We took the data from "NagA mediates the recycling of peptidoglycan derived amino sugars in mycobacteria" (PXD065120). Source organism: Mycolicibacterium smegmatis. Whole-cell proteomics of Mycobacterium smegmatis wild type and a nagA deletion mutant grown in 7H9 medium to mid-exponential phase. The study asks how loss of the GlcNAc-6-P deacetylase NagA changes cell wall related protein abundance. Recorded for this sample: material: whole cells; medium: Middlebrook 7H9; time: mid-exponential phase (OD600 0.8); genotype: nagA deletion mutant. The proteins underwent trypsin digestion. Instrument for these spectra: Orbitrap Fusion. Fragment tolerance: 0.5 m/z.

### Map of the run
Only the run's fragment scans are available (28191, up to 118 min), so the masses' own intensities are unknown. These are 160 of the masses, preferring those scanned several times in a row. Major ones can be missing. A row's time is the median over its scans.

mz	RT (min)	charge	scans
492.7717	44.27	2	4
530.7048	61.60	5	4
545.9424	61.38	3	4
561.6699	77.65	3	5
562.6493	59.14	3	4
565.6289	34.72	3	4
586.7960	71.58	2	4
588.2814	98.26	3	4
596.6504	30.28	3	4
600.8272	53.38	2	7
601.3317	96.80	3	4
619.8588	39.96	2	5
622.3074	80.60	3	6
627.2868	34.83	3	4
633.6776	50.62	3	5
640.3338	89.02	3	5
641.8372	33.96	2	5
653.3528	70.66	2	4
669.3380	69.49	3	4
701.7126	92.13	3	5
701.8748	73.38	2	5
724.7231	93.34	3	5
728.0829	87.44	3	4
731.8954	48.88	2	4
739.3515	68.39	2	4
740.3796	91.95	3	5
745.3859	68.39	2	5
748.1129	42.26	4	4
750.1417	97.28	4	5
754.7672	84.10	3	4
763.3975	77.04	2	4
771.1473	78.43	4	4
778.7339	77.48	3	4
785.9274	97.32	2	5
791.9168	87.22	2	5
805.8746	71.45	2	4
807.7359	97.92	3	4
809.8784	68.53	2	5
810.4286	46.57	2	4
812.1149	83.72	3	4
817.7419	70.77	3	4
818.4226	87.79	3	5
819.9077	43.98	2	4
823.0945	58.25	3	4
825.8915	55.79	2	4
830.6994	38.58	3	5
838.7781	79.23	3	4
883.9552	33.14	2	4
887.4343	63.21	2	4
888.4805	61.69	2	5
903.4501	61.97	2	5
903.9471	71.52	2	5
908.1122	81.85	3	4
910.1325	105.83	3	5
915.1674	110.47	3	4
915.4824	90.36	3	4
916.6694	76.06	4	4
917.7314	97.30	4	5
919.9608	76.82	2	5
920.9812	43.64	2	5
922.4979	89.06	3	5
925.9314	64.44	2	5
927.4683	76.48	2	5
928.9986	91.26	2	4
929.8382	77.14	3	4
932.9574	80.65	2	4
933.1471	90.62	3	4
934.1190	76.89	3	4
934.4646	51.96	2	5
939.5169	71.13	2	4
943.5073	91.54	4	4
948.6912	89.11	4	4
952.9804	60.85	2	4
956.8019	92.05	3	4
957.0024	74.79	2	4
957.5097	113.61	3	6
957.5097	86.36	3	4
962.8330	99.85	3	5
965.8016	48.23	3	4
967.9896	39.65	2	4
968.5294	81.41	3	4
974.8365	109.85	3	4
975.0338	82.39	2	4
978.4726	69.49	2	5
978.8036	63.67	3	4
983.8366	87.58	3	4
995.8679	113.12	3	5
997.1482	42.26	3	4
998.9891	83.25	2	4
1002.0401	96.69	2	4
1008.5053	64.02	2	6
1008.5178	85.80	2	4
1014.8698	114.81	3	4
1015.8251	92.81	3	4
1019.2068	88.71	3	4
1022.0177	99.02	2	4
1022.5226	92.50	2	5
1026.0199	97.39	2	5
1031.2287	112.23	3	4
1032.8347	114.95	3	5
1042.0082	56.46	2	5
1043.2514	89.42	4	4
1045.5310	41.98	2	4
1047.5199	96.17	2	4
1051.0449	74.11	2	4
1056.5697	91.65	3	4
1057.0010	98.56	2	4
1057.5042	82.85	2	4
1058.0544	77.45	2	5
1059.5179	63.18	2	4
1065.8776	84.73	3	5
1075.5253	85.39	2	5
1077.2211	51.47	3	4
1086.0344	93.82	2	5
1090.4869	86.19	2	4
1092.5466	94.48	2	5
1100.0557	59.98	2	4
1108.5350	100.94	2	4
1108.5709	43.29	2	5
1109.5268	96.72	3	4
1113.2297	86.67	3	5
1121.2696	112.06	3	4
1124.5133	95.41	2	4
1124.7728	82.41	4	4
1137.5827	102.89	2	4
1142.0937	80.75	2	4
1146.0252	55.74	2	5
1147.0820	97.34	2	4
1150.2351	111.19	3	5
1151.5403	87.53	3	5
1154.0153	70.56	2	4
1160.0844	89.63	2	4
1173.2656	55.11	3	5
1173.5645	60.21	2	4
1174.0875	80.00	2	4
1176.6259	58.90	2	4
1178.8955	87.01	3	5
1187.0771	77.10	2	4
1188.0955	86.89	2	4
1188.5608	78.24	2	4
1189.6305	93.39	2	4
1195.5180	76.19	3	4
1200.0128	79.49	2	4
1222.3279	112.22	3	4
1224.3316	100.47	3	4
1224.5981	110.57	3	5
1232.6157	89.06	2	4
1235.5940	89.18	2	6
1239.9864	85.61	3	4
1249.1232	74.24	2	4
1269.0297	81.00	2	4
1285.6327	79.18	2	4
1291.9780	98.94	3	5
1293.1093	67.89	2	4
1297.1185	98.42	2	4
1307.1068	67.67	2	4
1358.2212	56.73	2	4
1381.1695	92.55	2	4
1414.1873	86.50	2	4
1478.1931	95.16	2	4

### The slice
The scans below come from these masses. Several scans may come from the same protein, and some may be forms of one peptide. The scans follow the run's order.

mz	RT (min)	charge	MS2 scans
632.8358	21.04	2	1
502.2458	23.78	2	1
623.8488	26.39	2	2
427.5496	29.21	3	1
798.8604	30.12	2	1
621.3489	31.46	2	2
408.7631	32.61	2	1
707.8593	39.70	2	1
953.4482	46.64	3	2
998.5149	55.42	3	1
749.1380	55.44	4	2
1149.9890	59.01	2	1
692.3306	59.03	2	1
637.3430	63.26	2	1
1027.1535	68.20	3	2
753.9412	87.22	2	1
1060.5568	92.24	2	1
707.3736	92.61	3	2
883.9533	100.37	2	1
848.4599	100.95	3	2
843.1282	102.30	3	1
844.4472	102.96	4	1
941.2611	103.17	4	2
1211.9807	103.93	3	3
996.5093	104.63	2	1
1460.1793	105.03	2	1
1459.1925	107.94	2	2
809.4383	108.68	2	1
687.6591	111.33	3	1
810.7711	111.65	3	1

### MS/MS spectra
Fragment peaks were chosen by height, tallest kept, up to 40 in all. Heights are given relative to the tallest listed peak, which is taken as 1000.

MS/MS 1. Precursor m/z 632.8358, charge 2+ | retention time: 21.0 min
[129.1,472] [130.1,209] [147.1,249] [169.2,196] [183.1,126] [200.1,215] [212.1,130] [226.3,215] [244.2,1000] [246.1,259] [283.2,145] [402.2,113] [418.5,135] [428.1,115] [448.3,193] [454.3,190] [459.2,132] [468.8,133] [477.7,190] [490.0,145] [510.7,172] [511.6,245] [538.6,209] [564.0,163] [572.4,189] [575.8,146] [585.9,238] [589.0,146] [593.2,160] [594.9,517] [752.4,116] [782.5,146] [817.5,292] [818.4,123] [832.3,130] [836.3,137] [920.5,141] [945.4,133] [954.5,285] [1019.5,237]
Proposed sequence: GGPVHSQAEGVVK [99%]
From: Anion-transporting ATPase (MSMEI_6033, I7FME3)
Assignments: 129.1: y1-H2O | 147.1: y1 | 212.1: b3 | 246.1: y2 | 283.2: a4 | 402.2: y4 | 448.3: b5 | 477.7: y9++ | 575.8: y11++ | 817.5: y8 | 818.4: y8 M+1 | 920.5: b10 | 954.5: y9 | 1019.5: b11

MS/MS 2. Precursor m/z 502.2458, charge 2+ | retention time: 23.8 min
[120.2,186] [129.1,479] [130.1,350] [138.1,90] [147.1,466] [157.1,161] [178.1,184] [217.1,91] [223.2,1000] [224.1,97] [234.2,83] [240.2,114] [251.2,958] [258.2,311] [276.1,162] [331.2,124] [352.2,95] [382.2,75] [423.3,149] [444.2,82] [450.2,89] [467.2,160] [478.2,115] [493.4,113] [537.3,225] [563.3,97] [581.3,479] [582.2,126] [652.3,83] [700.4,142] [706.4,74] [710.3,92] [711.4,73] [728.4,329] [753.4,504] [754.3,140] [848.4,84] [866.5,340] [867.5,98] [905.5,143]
Proposed sequence: HLTDNFEK [99%]
From: Nitroreductase (MSMEI_1596, I7G631)
Assignments: 120.2: immonium F | 129.1: y1-H2O | 147.1: y1 | 223.2: a2 | 234.2: b4++ or b2-NH3 | 251.2: b2 | 258.2: y2-H2O | 276.1: y2 | 352.2: b3 | 423.3: y3 | 467.2: b4 | 493.4: prec-H2O++ | 537.3: y4 | 563.3: b5-H2O | 581.3: b5 | 582.2: b5 M+1 | 652.3: y5 | 700.4: a6 | 710.3: b6-H2O | 728.4: b6 | 753.4: y6 | 754.3: y6 M+1 | 848.4: y7-H2O | 866.5: y7 | 867.5: y7 M+1

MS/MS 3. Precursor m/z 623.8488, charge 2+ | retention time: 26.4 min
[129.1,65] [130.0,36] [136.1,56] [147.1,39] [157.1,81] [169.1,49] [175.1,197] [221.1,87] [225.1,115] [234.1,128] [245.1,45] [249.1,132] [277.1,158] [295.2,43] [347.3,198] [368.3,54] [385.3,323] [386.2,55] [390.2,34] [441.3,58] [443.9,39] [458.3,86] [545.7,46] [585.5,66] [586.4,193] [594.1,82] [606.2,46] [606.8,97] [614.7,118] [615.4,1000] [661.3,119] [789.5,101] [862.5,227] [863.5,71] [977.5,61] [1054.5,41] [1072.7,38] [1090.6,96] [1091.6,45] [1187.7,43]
Proposed sequence: RLDFEKPVSR [99%]
From: Nitroreductase (MSMEI_1596, I7G631)
Assignments: 129.1: a1 | 157.1: y1-H2O | 175.1: y1 | 245.1: y2-NH3 | 368.3: b3-NH3 | 385.3: b3 | 386.2: b3 M+1 | 441.3: y4-NH3 | 443.9: b7++ | 458.3: y4 | 545.7: y9++ | 586.4: y5 | 614.7: prec-H2O++ | 661.3: b5 | 789.5: b6 | 862.5: y7 | 863.5: y7 M+1 | 977.5: y8 | 1054.5: b9-H2O | 1090.6: y9 | 1091.6: y9 M+1

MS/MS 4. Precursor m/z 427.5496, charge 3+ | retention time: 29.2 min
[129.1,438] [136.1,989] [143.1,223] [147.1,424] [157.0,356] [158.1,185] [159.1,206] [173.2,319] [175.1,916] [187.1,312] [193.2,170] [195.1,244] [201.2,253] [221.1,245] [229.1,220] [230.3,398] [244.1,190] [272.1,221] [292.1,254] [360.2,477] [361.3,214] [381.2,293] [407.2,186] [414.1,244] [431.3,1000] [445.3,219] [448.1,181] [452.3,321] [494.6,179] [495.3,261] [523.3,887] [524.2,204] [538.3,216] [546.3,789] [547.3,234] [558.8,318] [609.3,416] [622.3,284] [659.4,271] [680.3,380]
Proposed sequence: GHDAAAVLDAANR [99%]
From: Enoyl-CoA hydratase PaaB (MSMEG_5185, A0R2P3)
Assignments: 157.0: y1-H2O | 175.1: y1 | 195.1: b2 | 272.1: y2-NH3 | 292.1: b3-H2O | 360.2: y3 | 381.2: b4 | 431.3: y4 | 452.3: b5 | 523.3: b6 | 524.2: b6 M+1 | 546.3: y5 | 547.3: y5 M+1 | 622.3: b7 | 659.4: y6

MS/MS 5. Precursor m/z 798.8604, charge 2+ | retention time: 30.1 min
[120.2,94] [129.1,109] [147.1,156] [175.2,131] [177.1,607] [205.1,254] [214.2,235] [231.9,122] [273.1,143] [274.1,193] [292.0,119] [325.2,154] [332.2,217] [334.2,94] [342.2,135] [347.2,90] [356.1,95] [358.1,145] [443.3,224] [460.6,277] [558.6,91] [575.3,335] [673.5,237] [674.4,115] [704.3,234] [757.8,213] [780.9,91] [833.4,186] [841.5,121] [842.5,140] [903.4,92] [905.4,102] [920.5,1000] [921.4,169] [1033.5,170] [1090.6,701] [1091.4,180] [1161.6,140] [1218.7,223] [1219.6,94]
Proposed sequence: GFSSGAGISEEDQNAK [99%]
From: Enoyl-CoA hydratase PaaB (MSMEG_5185, A0R2P3)
Assignments: 120.2: immonium F | 129.1: y1-H2O | 147.1: y1 | 177.1: a2 | 205.1: b2 | 332.2: y3 | 443.3: y4-NH3 | 575.3: y5 | 704.3: y6 | 833.4: y7 | 903.4: y8-NH3 | 920.5: y8 | 921.4: y8 M+1 | 1033.5: y9 | 1090.6: y10 | 1091.4: y10 M+1 | 1161.6: y11 | 1218.7: y12 | 1219.6: y12 M+1

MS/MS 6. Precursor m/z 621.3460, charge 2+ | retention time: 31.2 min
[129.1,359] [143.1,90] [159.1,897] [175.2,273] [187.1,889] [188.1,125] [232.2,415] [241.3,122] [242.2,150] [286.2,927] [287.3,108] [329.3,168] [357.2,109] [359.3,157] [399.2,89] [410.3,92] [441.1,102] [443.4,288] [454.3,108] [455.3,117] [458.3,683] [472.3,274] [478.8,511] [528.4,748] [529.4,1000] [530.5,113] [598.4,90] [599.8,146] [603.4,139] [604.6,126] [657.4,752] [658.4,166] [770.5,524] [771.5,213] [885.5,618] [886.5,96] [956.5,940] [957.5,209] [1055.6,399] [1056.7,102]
Proposed sequence: SVVADLKAPEGR [99%]
From: Alpha-methylacyl-CoA racemase (MSMEI_5050, I7GEX0)
Assignments: 159.1: a2 | 175.2: y1 | 187.1: b2 | 232.2: y2 | 286.2: b3 | 329.3: y6++ or a4 | 357.2: b4 | 443.4: y8++ | 454.3: b5-H2O | 458.3: y4 | 472.3: b5 | 478.8: y9++ | 528.4: y10++ | 529.4: y5 | 530.5: y5 M+1 | 657.4: y6 | 658.4: y6 M+1 | 770.5: y7 | 771.5: y7 M+1 | 885.5: y8 | 886.5: y8 M+1 | 956.5: y9 | 957.5: y9 M+1 | 1055.6: y10 | 1056.7: y10 M+1

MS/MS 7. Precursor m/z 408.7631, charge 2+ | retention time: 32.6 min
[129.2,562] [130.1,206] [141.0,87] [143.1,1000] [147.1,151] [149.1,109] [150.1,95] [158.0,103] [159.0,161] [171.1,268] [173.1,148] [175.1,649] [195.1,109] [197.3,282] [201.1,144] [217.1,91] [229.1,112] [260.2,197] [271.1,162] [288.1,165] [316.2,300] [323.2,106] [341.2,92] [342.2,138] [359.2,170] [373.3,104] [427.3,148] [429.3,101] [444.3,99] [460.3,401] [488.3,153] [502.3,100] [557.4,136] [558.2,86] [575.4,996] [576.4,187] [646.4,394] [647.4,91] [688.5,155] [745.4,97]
Proposed sequence: KISDLLK [99%]
From: Phosphoglycerate mutase family protein (MSMEG_4193, A0QZY4)
Assignments: 129.2: y1-H2O | 147.1: y1 | 260.2: y2 | 373.3: y3 | 427.3: b4-NH3 | 444.3: b4 | 488.3: y4 | 557.4: b5 | 575.4: y5 | 576.4: y5 M+1 | 688.5: y6

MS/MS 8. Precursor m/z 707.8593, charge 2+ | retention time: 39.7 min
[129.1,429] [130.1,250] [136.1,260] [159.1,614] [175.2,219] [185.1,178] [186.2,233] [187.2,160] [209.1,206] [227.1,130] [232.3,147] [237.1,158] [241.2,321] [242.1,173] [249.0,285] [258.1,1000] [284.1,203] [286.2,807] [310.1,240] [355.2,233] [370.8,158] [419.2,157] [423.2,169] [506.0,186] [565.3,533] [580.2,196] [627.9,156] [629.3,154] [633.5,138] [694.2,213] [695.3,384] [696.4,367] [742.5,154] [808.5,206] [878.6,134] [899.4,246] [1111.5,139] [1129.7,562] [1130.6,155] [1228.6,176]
Proposed sequence: WVTEGNYPLAHK [99%]
From: D-isomer specific 2-hydroxyacid dehydrogenase (MSMEG_6126, A0R5A8)
Assignments: 129.1: y1-H2O | 136.1: immonium Y | 258.1: a2 | 284.1: y2 | 286.2: b2 | 355.2: y3 | 565.3: y5 | 899.4: y8 | 1111.5: y10-H2O | 1129.7: y10 | 1130.6: y10 M+1 | 1228.6: y11

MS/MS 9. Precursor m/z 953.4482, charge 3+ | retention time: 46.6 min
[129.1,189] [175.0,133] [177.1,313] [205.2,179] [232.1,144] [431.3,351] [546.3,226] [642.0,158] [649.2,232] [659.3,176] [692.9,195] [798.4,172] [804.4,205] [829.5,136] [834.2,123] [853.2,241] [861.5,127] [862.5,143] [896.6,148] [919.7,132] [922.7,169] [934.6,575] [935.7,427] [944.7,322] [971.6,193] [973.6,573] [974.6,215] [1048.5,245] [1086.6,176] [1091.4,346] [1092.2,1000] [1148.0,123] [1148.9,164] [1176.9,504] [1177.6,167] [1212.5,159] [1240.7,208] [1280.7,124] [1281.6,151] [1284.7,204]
Against scan 4, this peptide measures about 1577.70 Da heavier. Shared peaks include scan 4's y1, y4 and y5.
Proposed sequence: GFSSGAGISEEDQNAKGHDAAAVLDAANR [99%]
From: Enoyl-CoA hydratase PaaB (MSMEG_5185, A0R2P3)
Assignments: 175.0: y1 | 177.1: a2 | 205.2: b2 | 431.3: y4 | 546.3: y5 | 659.3: y6 or b8-H2O | 829.5: y8 | 861.5: y17++ | 934.6: y28+++ | 944.7: b19++ | 971.6: y10 | 1086.6: y11 | 1091.4: y21++ | 1148.0: y22++ or b24-H2O++ | 1176.9: y23++ | 1212.5: y24++ | 1240.7: y25++ | 1280.7: y13

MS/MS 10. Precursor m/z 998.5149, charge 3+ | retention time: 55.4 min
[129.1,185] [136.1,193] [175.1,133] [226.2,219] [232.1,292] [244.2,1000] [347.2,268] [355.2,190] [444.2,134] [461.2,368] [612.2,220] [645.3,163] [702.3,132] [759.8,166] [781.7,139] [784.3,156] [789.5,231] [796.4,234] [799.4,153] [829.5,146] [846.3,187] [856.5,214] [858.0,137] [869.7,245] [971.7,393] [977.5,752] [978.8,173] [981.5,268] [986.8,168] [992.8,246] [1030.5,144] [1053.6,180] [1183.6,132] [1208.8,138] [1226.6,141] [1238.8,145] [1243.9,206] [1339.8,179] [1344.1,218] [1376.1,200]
Proposed sequence: YTELRPFVM[Oxidation]HINHTGPQLSAGLAAEPK [90%]
From: Phosphoglycerate mutase family protein (MSMEG_4193, A0QZY4)
Assignments: 129.1: y1-H2O | 136.1: immonium Y | 226.2: y2-H2O | 244.2: y2 | 355.2: y3-H2O | 444.2: y4 | 645.3: b5-H2O | 702.3: b11++ | 759.8: b12++ | 789.5: b21+++ | 796.4: y16++ | 992.8: prec-H2O+++ | 1183.6: b21++ | 1238.8: y13 | 1339.8: y14 | 1376.1: b25++

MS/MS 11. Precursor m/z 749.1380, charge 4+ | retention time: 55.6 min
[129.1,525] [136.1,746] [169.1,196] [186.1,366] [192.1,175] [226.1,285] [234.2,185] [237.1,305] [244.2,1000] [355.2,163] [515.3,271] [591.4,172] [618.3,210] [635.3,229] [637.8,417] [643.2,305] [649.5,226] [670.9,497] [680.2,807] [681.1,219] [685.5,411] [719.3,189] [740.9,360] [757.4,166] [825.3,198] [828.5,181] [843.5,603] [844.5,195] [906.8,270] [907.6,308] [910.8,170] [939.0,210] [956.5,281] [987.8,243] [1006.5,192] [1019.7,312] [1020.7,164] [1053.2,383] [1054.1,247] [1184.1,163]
Proposed sequence: YTELRPFVM[Oxidation]HINHTGPQLSAGLAAEPK [90%]
From: Phosphoglycerate mutase family protein (MSMEG_4193, A0QZY4)
Assignments: 129.1: y1-H2O | 136.1: immonium Y | 226.1: y2-H2O | 237.1: a2 | 244.2: y2 | 355.2: y3-H2O | 515.3: y5 | 591.4: y12++ | 635.3: a5 | 637.8: b16+++ | 680.2: b17+++ | 685.5: y7 | 843.5: y9 | 844.5: y9 M+1 | 906.8: b15++ | 910.8: y25+++ | 956.5: y10 | 1006.5: b8 | 1019.7: b17++ | 1184.1: b21++

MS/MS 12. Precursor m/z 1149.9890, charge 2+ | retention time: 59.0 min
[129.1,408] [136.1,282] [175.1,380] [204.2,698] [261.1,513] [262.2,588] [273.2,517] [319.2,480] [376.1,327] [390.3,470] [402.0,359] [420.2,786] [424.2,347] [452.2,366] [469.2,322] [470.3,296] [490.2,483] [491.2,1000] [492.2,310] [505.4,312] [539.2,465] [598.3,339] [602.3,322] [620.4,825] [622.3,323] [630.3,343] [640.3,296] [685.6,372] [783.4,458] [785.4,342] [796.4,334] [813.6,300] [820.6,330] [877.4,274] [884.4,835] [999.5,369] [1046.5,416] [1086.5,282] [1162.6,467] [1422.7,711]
Proposed sequence: GTNM[Oxidation]LDTGAPYYDTYETADGK [99%]
From: Alpha-methylacyl-CoA racemase (MSMEI_5050, I7GEX0)
Assignments: 129.1: y1-H2O | 136.1: immonium Y | 204.2: y2 | 273.2: b3 | 319.2: y3 | 390.3: y4 | 420.2: b4 | 491.2: y5 | 492.2: y5 M+1 | 620.4: y6 | 630.3: b6-H2O | 783.4: y7 | 877.4: b9 | 884.4: y8 | 999.5: y9 | 1162.6: y10 | 1422.7: y12

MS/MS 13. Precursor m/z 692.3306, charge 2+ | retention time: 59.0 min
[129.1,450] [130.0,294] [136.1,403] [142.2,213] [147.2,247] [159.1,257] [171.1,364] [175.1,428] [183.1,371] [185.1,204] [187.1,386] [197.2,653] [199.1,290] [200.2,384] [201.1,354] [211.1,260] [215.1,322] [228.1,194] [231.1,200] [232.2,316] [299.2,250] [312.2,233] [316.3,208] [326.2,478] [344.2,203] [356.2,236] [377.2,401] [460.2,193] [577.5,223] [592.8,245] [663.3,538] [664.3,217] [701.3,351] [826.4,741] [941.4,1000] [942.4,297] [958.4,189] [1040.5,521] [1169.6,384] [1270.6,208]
Proposed sequence: LTEVDYGSWTGR [99%]
From: Phosphoglycerate mutase family protein (MSMEG_4193, A0QZY4)
Assignments: 136.1: immonium Y | 159.1: immonium W | 175.1: y1 | 187.1: a2 | 197.2: b2-H2O | 215.1: b2 | 232.2: y2 | 316.3: a3 or y3-NH3 | 326.2: b3-H2O | 344.2: b3 | 663.3: y6 | 664.3: y6 M+1 | 826.4: y7 | 941.4: y8 | 942.4: y8 M+1 | 1040.5: y9 | 1169.6: y10 | 1270.6: y11

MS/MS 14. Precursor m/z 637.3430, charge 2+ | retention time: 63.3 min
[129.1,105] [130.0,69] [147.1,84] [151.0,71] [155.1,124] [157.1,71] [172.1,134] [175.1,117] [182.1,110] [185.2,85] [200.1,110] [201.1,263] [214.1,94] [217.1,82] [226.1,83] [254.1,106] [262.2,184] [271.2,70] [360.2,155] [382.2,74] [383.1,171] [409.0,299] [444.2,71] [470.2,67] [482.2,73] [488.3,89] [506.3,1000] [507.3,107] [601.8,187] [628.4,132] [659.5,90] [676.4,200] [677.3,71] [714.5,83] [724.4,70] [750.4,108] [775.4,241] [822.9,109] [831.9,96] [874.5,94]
Proposed sequence: QAAEVVGIPFDK [99%]
From: Nitroreductase (MSMEI_1596, I7G631)
Assignments: 129.1: y1-H2O | 147.1: y1 | 172.1: a2 | 182.1: b2-H2O | 200.1: b2 | 254.1: b3-NH3 | 262.2: y2 | 271.2: b3 | 382.2: b4-H2O | 482.2: b5-NH3 | 488.3: y4-H2O | 506.3: y4 | 507.3: y4 M+1 | 628.4: prec-H2O++ | 676.4: y6 | 677.3: y6 M+1 | 750.4: b8-H2O | 775.4: y7 | 874.5: y8

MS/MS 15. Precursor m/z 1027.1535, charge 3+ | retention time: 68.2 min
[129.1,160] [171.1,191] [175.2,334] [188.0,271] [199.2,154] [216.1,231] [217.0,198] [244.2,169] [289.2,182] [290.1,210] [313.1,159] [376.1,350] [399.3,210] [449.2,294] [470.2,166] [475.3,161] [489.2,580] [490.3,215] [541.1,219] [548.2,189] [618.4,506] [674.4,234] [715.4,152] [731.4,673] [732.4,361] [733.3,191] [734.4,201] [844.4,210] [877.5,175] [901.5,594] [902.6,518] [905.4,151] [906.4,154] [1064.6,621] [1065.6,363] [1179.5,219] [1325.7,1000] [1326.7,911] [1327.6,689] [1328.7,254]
Proposed sequence: C[Carbamidomethyl]LYDAEIAQIQTHASETSVILSMDNNR [50%]; or anything else [50%]
Assignments: 175.2: y1 | 289.2: y2 | 715.4: y19+++ | 1064.6: b9 | 1065.6: b9 M+1

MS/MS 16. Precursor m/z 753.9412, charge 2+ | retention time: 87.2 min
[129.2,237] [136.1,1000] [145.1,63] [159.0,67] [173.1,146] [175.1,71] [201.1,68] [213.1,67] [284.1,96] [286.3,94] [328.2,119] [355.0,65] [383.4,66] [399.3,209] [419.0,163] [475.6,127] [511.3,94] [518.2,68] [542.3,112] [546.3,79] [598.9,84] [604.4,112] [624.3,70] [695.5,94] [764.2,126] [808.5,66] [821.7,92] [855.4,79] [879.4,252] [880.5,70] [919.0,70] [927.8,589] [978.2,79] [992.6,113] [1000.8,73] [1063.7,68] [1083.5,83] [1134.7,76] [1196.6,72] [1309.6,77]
Proposed sequence: STIAAALALALAAHGR [98%]
From: Anion-transporting ATPase (MSMEI_6033, I7FME3)
Assignments: 175.1: y1 | 284.1: b3-H2O | 511.3: y5 | 624.3: y6 | 695.5: y7 | 808.5: y8 | 879.4: y9 | 880.5: y9 M+1 | 992.6: y10 | 1063.7: y11 | 1134.7: y12

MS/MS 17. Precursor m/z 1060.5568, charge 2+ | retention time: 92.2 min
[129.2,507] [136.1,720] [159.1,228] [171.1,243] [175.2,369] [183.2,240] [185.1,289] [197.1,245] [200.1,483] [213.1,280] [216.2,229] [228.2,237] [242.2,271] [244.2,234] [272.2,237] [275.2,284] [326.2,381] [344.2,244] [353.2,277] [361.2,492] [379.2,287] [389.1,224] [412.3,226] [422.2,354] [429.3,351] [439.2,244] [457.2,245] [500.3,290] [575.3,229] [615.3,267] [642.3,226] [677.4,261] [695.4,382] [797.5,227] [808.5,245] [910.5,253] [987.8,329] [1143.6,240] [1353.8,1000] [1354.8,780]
Proposed sequence: YSQAGLFPIAYTIGTDFKK [90%]
From: Nitroreductase (MSMEI_1596, I7G631)
Assignments: 129.2: y1-H2O | 275.2: y2 | 361.2: b3-H2O | 379.2: b3 | 422.2: y3 or a4 | 677.4: y6-H2O or y12++ | 695.4: y6 | 808.5: y7 | 987.8: b18++ | 1143.6: y10 | 1353.8: y12 | 1354.8: y12 M+1

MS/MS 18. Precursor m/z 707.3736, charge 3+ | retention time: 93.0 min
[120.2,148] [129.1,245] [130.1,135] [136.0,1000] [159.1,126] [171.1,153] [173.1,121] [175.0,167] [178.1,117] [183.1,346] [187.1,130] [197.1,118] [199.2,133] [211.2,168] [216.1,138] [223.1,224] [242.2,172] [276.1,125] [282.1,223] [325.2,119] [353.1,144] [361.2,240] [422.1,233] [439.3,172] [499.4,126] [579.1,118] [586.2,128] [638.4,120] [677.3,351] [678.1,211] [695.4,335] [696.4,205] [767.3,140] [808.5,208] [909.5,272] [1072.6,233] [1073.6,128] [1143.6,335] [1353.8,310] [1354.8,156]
The same neutral mass as scan 17, at another charge. The peaks in common include that scan's y6, y7, y10 and y12.
Proposed sequence: YSQAGLFPIAYTIGTDFKK [90%]
From: Nitroreductase (MSMEI_1596, I7G631)
Assignments: 120.2: immonium F | 129.1: y1-H2O | 136.0: immonium Y | 223.1: a2 | 361.2: b3-H2O | 638.4: y5 | 677.3: y12++ | 695.4: y6 | 767.3: b7 | 808.5: y7 | 909.5: y8 | 1072.6: y9 | 1073.6: y9 M+1 | 1143.6: y10 | 1353.8: y12 | 1354.8: y12 M+1

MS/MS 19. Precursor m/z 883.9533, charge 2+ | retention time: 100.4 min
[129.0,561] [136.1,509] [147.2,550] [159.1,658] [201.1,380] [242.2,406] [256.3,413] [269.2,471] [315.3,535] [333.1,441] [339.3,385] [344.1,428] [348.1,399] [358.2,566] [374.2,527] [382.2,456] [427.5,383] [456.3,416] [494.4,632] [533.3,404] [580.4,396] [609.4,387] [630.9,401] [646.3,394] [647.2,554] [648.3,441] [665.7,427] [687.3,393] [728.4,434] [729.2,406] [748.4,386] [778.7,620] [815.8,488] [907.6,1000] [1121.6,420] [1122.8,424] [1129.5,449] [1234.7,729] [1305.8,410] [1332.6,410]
Proposed sequence: NAM[Oxidation]EALTLANLDAYLK [99%]
From: D-isomer specific 2-hydroxyacid dehydrogenase (MSMEG_6126, A0R5A8)
Assignments: 136.1: immonium Y | 147.2: y1 | 242.2: y2-H2O | 333.1: b3 | 494.4: y4 | 533.3: b5 | 609.4: y5 | 646.3: b6 | 907.6: y8 | 1121.6: y10 | 1234.7: y11 | 1305.8: y12

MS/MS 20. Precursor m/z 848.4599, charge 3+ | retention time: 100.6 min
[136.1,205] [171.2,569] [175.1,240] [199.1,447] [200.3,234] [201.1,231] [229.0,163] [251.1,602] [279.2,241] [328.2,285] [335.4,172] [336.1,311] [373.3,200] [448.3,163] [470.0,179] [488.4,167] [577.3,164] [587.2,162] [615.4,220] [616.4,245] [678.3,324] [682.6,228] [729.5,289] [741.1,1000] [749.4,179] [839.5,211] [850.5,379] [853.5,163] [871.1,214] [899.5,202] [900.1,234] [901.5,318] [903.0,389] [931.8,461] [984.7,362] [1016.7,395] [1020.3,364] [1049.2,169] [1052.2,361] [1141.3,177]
Proposed sequence: VVELAGIGPGPHAAM[Oxidation]ILGDLGADVVR [99%]
From: Alpha-methylacyl-CoA racemase (MSMEI_5050, I7GEX0)
Assignments: 171.2: a2 | 175.1: y1 | 199.1: b2 | 328.2: b3 | 373.3: y3 | 488.4: y4 | 616.4: y6 | 678.3: y21+++ | 729.5: y7 | 850.5: b18++ | 901.5: y9 | 903.0: y18++ | 931.8: y19++ | 1016.7: y21++ | 1052.2: y22++

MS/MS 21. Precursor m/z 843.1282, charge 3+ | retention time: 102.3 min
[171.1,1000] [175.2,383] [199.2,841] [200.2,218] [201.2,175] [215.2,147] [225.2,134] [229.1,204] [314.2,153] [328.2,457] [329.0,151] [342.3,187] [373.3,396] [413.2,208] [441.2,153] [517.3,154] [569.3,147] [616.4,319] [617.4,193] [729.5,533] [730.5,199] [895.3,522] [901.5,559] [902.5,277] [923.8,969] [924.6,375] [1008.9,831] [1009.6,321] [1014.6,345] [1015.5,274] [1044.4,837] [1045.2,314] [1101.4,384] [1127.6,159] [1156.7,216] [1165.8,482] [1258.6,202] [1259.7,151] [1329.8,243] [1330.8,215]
Compared with scan 20, the neutral mass is about 16.00 Da lighter. The peaks in common include scan 20's b2, b3, y1, y3, y6, y7 and y9. Shifted by that mass, divided by the ion's charge: scan 20's y18++ to 895.3, y19++ to 923.8, y21++ to 1008.9, y22++ to 1044.4.
Proposed sequence: VVELAGIGPGPHAAMILGDLGADVVR [99%]
From: Alpha-methylacyl-CoA racemase (MSMEI_5050, I7GEX0)
Assignments: 171.1: a2 | 175.2: y1 | 199.2: b2 | 328.2: b3 | 373.3: y3 | 413.2: a4 | 441.2: b4 | 569.3: b6 | 616.4: y6 | 729.5: y7 | 730.5: y7 M+1 | 895.3: y18++ | 901.5: y9 | 902.5: y9 M+1 | 923.8: y19++ | 1008.9: y21++ | 1014.6: y10 | 1015.5: y10 M+1 | 1044.4: y22++ | 1127.6: y11 or b12 | 1258.6: y12 | 1259.7: y12 M+1 | 1329.8: y13 | 1330.8: y13 M+1

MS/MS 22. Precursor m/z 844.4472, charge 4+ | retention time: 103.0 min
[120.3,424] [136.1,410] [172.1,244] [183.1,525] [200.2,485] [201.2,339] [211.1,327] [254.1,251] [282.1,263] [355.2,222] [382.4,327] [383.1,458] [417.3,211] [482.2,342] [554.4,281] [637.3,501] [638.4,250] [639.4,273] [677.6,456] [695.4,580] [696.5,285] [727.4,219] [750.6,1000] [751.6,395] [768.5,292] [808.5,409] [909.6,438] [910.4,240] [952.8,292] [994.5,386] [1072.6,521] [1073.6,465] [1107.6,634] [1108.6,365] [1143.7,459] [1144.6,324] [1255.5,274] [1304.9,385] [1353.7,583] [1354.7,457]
Compared with scan 17, the neutral mass is about 1254.66 Da heavier. Recurring here: that scan's y6, y7, y10 and y12.
Proposed sequence: QAAEVVGIPFDKYSQAGLFPIAYTIGTDFKK [90%]
From: Nitroreductase (MSMEI_1596, I7G631)
Assignments: 120.3: immonium F | 136.1: immonium Y | 172.1: a2 | 183.1: b2-NH3 | 200.2: b2 | 254.1: b3-NH3 | 677.6: y12++ | 695.4: y6 | 696.5: y6 M+1 | 768.5: b8 | 808.5: y7 | 909.6: y8 | 910.4: y8 M+1 | 1072.6: y9 | 1107.6: b21-H2O++ | 1143.7: y10 | 1144.6: y10 M+1 | 1255.5: y22++ | 1353.7: y12 | 1354.7: y12 M+1

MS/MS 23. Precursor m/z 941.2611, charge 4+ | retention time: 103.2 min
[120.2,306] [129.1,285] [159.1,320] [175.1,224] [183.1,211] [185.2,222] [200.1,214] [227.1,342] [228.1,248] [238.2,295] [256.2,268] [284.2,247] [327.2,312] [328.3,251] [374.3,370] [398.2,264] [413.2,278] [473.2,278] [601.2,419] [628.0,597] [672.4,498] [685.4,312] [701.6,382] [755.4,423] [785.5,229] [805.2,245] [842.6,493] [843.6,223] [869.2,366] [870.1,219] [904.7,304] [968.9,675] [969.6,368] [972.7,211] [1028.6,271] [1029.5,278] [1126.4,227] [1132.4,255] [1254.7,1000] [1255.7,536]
Proposed sequence: KISDLLKEPLWSVVQAQPSAAVFPEGEGLAQVQAR [90%]
From: Phosphoglycerate mutase family protein (MSMEG_4193, A0QZY4)
Assignments: 120.2: immonium F | 159.1: immonium W | 175.1: y1 | 374.3: y3 | 473.2: y4 | 601.2: y5 | 628.0: y12++ | 672.4: y6 | 701.6: y13++ | 785.5: y7 | 805.2: b14++ | 842.6: y8 | 843.6: y8 M+1 | 869.2: b15++ or b24+++ | 904.7: b16++ | 968.9: b17++ | 1028.6: y10 | 1254.7: y12 | 1255.7: y12 M+1

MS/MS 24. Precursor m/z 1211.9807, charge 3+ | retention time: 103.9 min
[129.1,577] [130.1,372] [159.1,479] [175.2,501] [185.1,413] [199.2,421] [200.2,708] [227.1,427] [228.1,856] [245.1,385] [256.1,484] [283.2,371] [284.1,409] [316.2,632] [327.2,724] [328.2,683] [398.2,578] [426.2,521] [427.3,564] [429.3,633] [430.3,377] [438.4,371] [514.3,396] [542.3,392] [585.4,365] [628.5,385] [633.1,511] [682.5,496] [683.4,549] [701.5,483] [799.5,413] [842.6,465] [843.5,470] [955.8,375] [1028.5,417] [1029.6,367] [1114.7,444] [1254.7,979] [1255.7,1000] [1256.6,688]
Against scan 23, the neutral mass is about 128.10 Da lighter. Recurring here: that scan's y1, y8, y10, y12 and y13++.
Proposed sequence: ISDLLKEPLWSVVQAQPSAAVFPEGEGLAQVQAR [90%]
From: Phosphoglycerate mutase family protein (MSMEG_4193, A0QZY4)
Assignments: 159.1: immonium W | 175.2: y1 | 228.1: y2-H2O | 316.2: b3 | 429.3: b4 | 542.3: b5 | 701.5: y13++ | 799.5: b7 | 842.6: y8 | 1028.5: y10 | 1254.7: y12

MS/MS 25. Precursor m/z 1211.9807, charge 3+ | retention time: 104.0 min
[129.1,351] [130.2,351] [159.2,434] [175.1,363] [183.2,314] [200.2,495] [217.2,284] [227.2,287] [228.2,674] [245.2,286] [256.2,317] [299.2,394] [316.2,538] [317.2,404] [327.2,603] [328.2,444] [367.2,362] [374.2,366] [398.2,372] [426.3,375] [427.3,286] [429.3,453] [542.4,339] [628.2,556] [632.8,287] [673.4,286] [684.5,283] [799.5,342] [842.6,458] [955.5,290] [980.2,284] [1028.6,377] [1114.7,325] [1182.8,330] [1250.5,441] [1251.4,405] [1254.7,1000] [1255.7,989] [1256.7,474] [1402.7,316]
Same precursor as scan 24 and at about the same time. The peaks in common include scan 24's b3, b4, b5, b7, y1, y8, y10 and y12.
Proposed sequence: ISDLLKEPLWSVVQAQPSAAVFPEGEGLAQVQAR [90%]
From: Phosphoglycerate mutase family protein (MSMEG_4193, A0QZY4)
Assignments: 159.2: immonium W | 175.1: y1 | 183.2: b2-H2O | 228.2: y2-H2O | 316.2: b3 | 374.2: y3 | 429.3: b4 | 542.4: b5 | 799.5: b7 | 842.6: y8 | 1028.6: y10 | 1254.7: y12 | 1255.7: y12 M+1

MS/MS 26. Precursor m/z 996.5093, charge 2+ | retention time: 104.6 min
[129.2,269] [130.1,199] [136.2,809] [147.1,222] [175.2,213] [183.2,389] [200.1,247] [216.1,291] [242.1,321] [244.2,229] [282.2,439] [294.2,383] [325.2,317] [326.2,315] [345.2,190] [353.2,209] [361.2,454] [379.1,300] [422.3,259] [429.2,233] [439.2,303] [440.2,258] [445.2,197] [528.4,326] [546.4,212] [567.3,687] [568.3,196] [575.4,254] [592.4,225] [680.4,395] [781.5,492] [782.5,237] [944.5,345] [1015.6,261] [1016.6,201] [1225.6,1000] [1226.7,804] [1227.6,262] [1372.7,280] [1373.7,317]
Compared with scan 18, the neutral mass is about 128.09 Da lighter. Moved by the same mass: that scan's y6 to 567.3 (y5 here), y7 to 680.4 (y6 here), y8 to 781.5 (y7 here), y9 to 944.5 (y8 here), y10 to 1015.6 (y9 here).
Proposed sequence: YSQAGLFPIAYTIGTDFK [99%]
From: Nitroreductase (MSMEI_1596, I7G631)
Assignments: 129.2: y1-H2O | 147.1: y1 | 294.2: y2 | 361.2: b3-H2O | 379.1: b3 | 422.3: a4 | 567.3: y5 | 568.3: y5 M+1 | 592.4: a6 | 680.4: y6 | 781.5: y7 | 782.5: y7 M+1 | 944.5: y8 | 1015.6: y9 | 1016.6: y9 M+1 | 1225.6: y11 | 1226.7: y11 M+1 | 1372.7: y12

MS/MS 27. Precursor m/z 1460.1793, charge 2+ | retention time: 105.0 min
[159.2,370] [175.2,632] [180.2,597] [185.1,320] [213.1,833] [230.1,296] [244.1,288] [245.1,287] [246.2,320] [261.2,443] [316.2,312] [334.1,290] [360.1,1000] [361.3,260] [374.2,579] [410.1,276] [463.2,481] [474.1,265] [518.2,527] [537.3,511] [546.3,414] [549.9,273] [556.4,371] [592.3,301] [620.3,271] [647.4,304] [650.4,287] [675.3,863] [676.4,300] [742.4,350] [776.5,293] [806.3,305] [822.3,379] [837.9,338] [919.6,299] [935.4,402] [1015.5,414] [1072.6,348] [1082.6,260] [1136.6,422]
Proposed sequence: unidentified

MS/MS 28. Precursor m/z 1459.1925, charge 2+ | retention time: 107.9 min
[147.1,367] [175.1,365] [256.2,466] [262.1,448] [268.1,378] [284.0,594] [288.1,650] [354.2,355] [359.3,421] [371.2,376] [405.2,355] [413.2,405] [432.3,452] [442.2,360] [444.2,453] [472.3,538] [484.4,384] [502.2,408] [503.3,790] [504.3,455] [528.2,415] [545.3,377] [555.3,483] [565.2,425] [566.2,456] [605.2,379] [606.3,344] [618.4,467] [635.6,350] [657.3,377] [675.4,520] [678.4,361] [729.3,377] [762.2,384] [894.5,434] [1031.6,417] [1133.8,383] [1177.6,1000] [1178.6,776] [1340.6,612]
Proposed sequence: LTATDAYDWGLISAVYPADEFDAAVDK [90%]
From: Enoyl-CoA hydratase PaaB (MSMEG_5185, A0R2P3)
Assignments: 147.1: y1 | 262.1: y2 | 268.1: b3-H2O | 359.3: a4 | 432.3: y4 | 502.2: b5 | 503.3: y5 | 545.3: a6 | 555.3: b6-H2O | 618.4: y6 | 894.5: y8 | 1177.6: y11 | 1178.6: y11 M+1 | 1340.6: y12

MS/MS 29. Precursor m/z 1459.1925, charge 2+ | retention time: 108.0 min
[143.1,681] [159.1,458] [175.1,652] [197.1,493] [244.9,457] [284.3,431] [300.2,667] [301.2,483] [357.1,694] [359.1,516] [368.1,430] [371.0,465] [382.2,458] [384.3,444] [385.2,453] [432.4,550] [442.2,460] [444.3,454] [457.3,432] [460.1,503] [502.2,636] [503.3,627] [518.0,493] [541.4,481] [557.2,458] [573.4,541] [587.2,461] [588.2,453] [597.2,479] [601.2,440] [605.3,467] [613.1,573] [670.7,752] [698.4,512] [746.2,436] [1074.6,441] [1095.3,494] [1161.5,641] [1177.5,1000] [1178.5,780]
Same precursor as scan 28 and at about the same time. Recurring here: scan 28's b5, y4 and y11.
Proposed sequence: LTATDAYDWGLISAVYPADEFDAAVDK [60%]; or anything else [40%]
From: Enoyl-CoA hydratase PaaB (MSMEG_5185, A0R2P3), if the peptide is right
Assignments: 159.1: immonium W | 432.4: y4 | 502.2: b5 | 573.4: b6 | 1177.5: y11 | 1178.5: y11 M+1

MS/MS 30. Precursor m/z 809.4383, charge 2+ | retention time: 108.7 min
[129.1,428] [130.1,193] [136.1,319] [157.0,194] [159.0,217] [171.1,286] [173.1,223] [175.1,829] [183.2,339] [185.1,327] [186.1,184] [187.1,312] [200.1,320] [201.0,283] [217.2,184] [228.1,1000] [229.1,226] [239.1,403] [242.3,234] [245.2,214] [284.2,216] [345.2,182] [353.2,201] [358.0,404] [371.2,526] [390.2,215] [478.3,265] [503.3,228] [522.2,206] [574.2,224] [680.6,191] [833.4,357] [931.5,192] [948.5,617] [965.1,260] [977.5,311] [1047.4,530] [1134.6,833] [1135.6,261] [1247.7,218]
Proposed sequence: [Acetyl]-TLNLSVDELLTTTR [99%]
From: Nitroreductase (MSMEI_1596, I7G631)
Assignments: 157.0: y1-H2O | 175.1: y1 | 239.1: b2-H2O | 353.2: b3-H2O | 371.2: b3 | 478.3: y4 | 574.2: y5-NH3 | 833.4: y7 | 931.5: y8-NH3 | 948.5: y8 | 1047.4: y9 | 1134.6: y10 | 1135.6: y10 M+1 | 1247.7: y11

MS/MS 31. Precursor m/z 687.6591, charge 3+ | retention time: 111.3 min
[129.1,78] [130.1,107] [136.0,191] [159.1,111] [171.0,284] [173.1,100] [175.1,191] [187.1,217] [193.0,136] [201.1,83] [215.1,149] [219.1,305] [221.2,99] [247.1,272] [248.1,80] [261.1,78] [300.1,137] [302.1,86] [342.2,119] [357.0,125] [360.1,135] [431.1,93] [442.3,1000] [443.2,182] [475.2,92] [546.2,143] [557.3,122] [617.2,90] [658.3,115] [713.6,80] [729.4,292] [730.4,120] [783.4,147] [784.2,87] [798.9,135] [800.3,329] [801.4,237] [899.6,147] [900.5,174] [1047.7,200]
Proposed sequence: DMLDAVADAMEVAATDPAVR [99%]
From: Enoyl-CoA hydratase PaaB (MSMEG_5185, A0R2P3)
Assignments: 173.1: y3++ | 175.1: y1 | 219.1: a2 | 247.1: b2 | 360.1: b3 | 442.3: y4 | 443.2: y4 M+1 | 475.2: b4 | 546.2: b5 | 557.3: y5 | 658.3: y6 | 729.4: y7 | 730.4: y7 M+1 | 783.4: y8-NH3 | 784.2: y8-NH3 M+1 | 800.3: y8 | 899.6: y9

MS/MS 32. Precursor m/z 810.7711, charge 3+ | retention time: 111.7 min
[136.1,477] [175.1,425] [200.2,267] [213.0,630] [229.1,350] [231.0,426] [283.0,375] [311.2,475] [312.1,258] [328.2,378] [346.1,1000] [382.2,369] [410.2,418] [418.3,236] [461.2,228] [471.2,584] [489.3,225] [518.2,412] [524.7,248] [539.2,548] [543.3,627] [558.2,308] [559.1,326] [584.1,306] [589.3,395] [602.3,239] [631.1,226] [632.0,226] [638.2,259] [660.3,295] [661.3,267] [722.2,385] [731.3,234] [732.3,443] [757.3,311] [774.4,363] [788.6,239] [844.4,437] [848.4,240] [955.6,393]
Proposed sequence: YVGSAADLAAQVDVLIIAAAGGAGTR [90%]
From: D-isomer specific 2-hydroxyacid dehydrogenase (MSMEG_6126, A0R5A8)
Assignments: 136.1: immonium Y | 175.1: y1 | 461.2: y5 | 518.2: y6 | 589.3: y7 | 631.1: b13++ | 660.3: y8 | 731.3: y9 | 844.4: y10 | 848.4: b9

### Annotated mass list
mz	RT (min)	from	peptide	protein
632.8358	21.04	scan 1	GGPVHSQAEGVVK	Anion-transporting ATPase (I7FME3)
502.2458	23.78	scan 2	HLTDNFEK	Nitroreductase (I7G631)
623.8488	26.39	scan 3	RLDFEKPVSR	Nitroreductase (I7G631)
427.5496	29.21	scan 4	GHDAAAVLDAANR	Enoyl-CoA hydratase PaaB (A0R2P3)
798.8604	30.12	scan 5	GFSSGAGISEEDQNAK	Enoyl-CoA hydratase PaaB (A0R2P3)
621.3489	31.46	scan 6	SVVADLKAPEGR	Alpha-methylacyl-CoA racemase (I7GEX0)
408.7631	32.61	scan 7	KISDLLK	Phosphoglycerate mutase family protein (A0QZY4)
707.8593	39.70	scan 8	WVTEGNYPLAHK	D-isomer specific 2-hydroxyacid dehydrogenase (A0R5A8)
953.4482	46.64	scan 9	GFSSGAGISEEDQNAKGHDAAAVLDAANR	Enoyl-CoA hydratase PaaB (A0R2P3)
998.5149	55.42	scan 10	YTELRPFVM[Oxidation]HINHTGPQLSAGLAAEPK	Phosphoglycerate mutase family protein (A0QZY4)
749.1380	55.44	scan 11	YTELRPFVM[Oxidation]HINHTGPQLSAGLAAEPK	Phosphoglycerate mutase family protein (A0QZY4)
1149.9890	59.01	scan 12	GTNM[Oxidation]LDTGAPYYDTYETADGK	Alpha-methylacyl-CoA racemase (I7GEX0)
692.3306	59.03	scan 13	LTEVDYGSWTGR	Phosphoglycerate mutase family protein (A0QZY4)
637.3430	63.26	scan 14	QAAEVVGIPFDK	Nitroreductase (I7G631)
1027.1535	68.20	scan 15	C[Carbamidomethyl]LYDAEIAQIQTHASETSVILSMDNNR (only a guess)	-
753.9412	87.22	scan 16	STIAAALALALAAHGR	Anion-transporting ATPase (I7FME3)
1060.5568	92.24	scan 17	YSQAGLFPIAYTIGTDFKK	Nitroreductase (I7G631)
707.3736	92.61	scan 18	YSQAGLFPIAYTIGTDFKK	Nitroreductase (I7G631)
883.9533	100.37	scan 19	NAM[Oxidation]EALTLANLDAYLK	D-isomer specific 2-hydroxyacid dehydrogenase (A0R5A8)
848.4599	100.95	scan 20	VVELAGIGPGPHAAM[Oxidation]ILGDLGADVVR	Alpha-methylacyl-CoA racemase (I7GEX0)
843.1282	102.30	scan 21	VVELAGIGPGPHAAMILGDLGADVVR	Alpha-methylacyl-CoA racemase (I7GEX0)
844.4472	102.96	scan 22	QAAEVVGIPFDKYSQAGLFPIAYTIGTDFKK	Nitroreductase (I7G631)
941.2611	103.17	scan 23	KISDLLKEPLWSVVQAQPSAAVFPEGEGLAQVQAR	Phosphoglycerate mutase family protein (A0QZY4)
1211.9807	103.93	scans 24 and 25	ISDLLKEPLWSVVQAQPSAAVFPEGEGLAQVQAR	Phosphoglycerate mutase family protein (A0QZY4)
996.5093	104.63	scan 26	YSQAGLFPIAYTIGTDFK	Nitroreductase (I7G631)
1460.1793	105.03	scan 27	unlabelled	-
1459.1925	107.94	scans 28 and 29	LTATDAYDWGLISAVYPADEFDAAVDK	Enoyl-CoA hydratase PaaB (A0R2P3)
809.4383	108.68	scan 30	[Acetyl]-TLNLSVDELLTTTR	Nitroreductase (I7G631)
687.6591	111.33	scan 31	DMLDAVADAMEVAATDPAVR	Enoyl-CoA hydratase PaaB (A0R2P3)
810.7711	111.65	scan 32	YVGSAADLAAQVDVLIIAAAGGAGTR	D-isomer specific 2-hydroxyacid dehydrogenase (A0R5A8)

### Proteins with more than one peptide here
- Scans 1 and 16: 2 peptides of Anion-transporting ATPase (MSMEI_6033, I7FME3). These scans cover residues 34-49 and 189-201 of its 344 residues.
- Scans 2, 3, 14, 17, 18, 22, 26 and 30: 7 peptides of Nitroreductase (MSMEI_1596, I7G631). These scans cover residues 2-15, 20-29, 101-108 and 168-198 of its 213 residues.
- Scans 4, 5, 9, 28 and 31: 5 peptides of Enoyl-CoA hydratase PaaB (MSMEG_5185, A0R2P3). These scans cover residues 46-65, 75-103 and 183-209 of its 275 residues. Scan 29 may belong here too.
- Scans 6, 12, 20 and 21: 3 peptides of Alpha-methylacyl-CoA racemase (MSMEI_5050, I7GEX0). These scans cover residues 10-35, 59-70 and 216-236 of its 363 residues.
- Scans 7, 10, 11, 13, 23, 24 and 25: 5 peptides of Phosphoglycerate mutase family protein (MSMEG_4193, A0QZY4). These scans cover residues 80-126 and 187-213 of its 223 residues.
- Scans 8, 19 and 32: 3 peptides of D-isomer specific 2-hydroxyacid dehydrogenase (MSMEG_6126, A0R5A8). These scans cover residues 142-153, 197-222 and 301-316 of its 337 residues.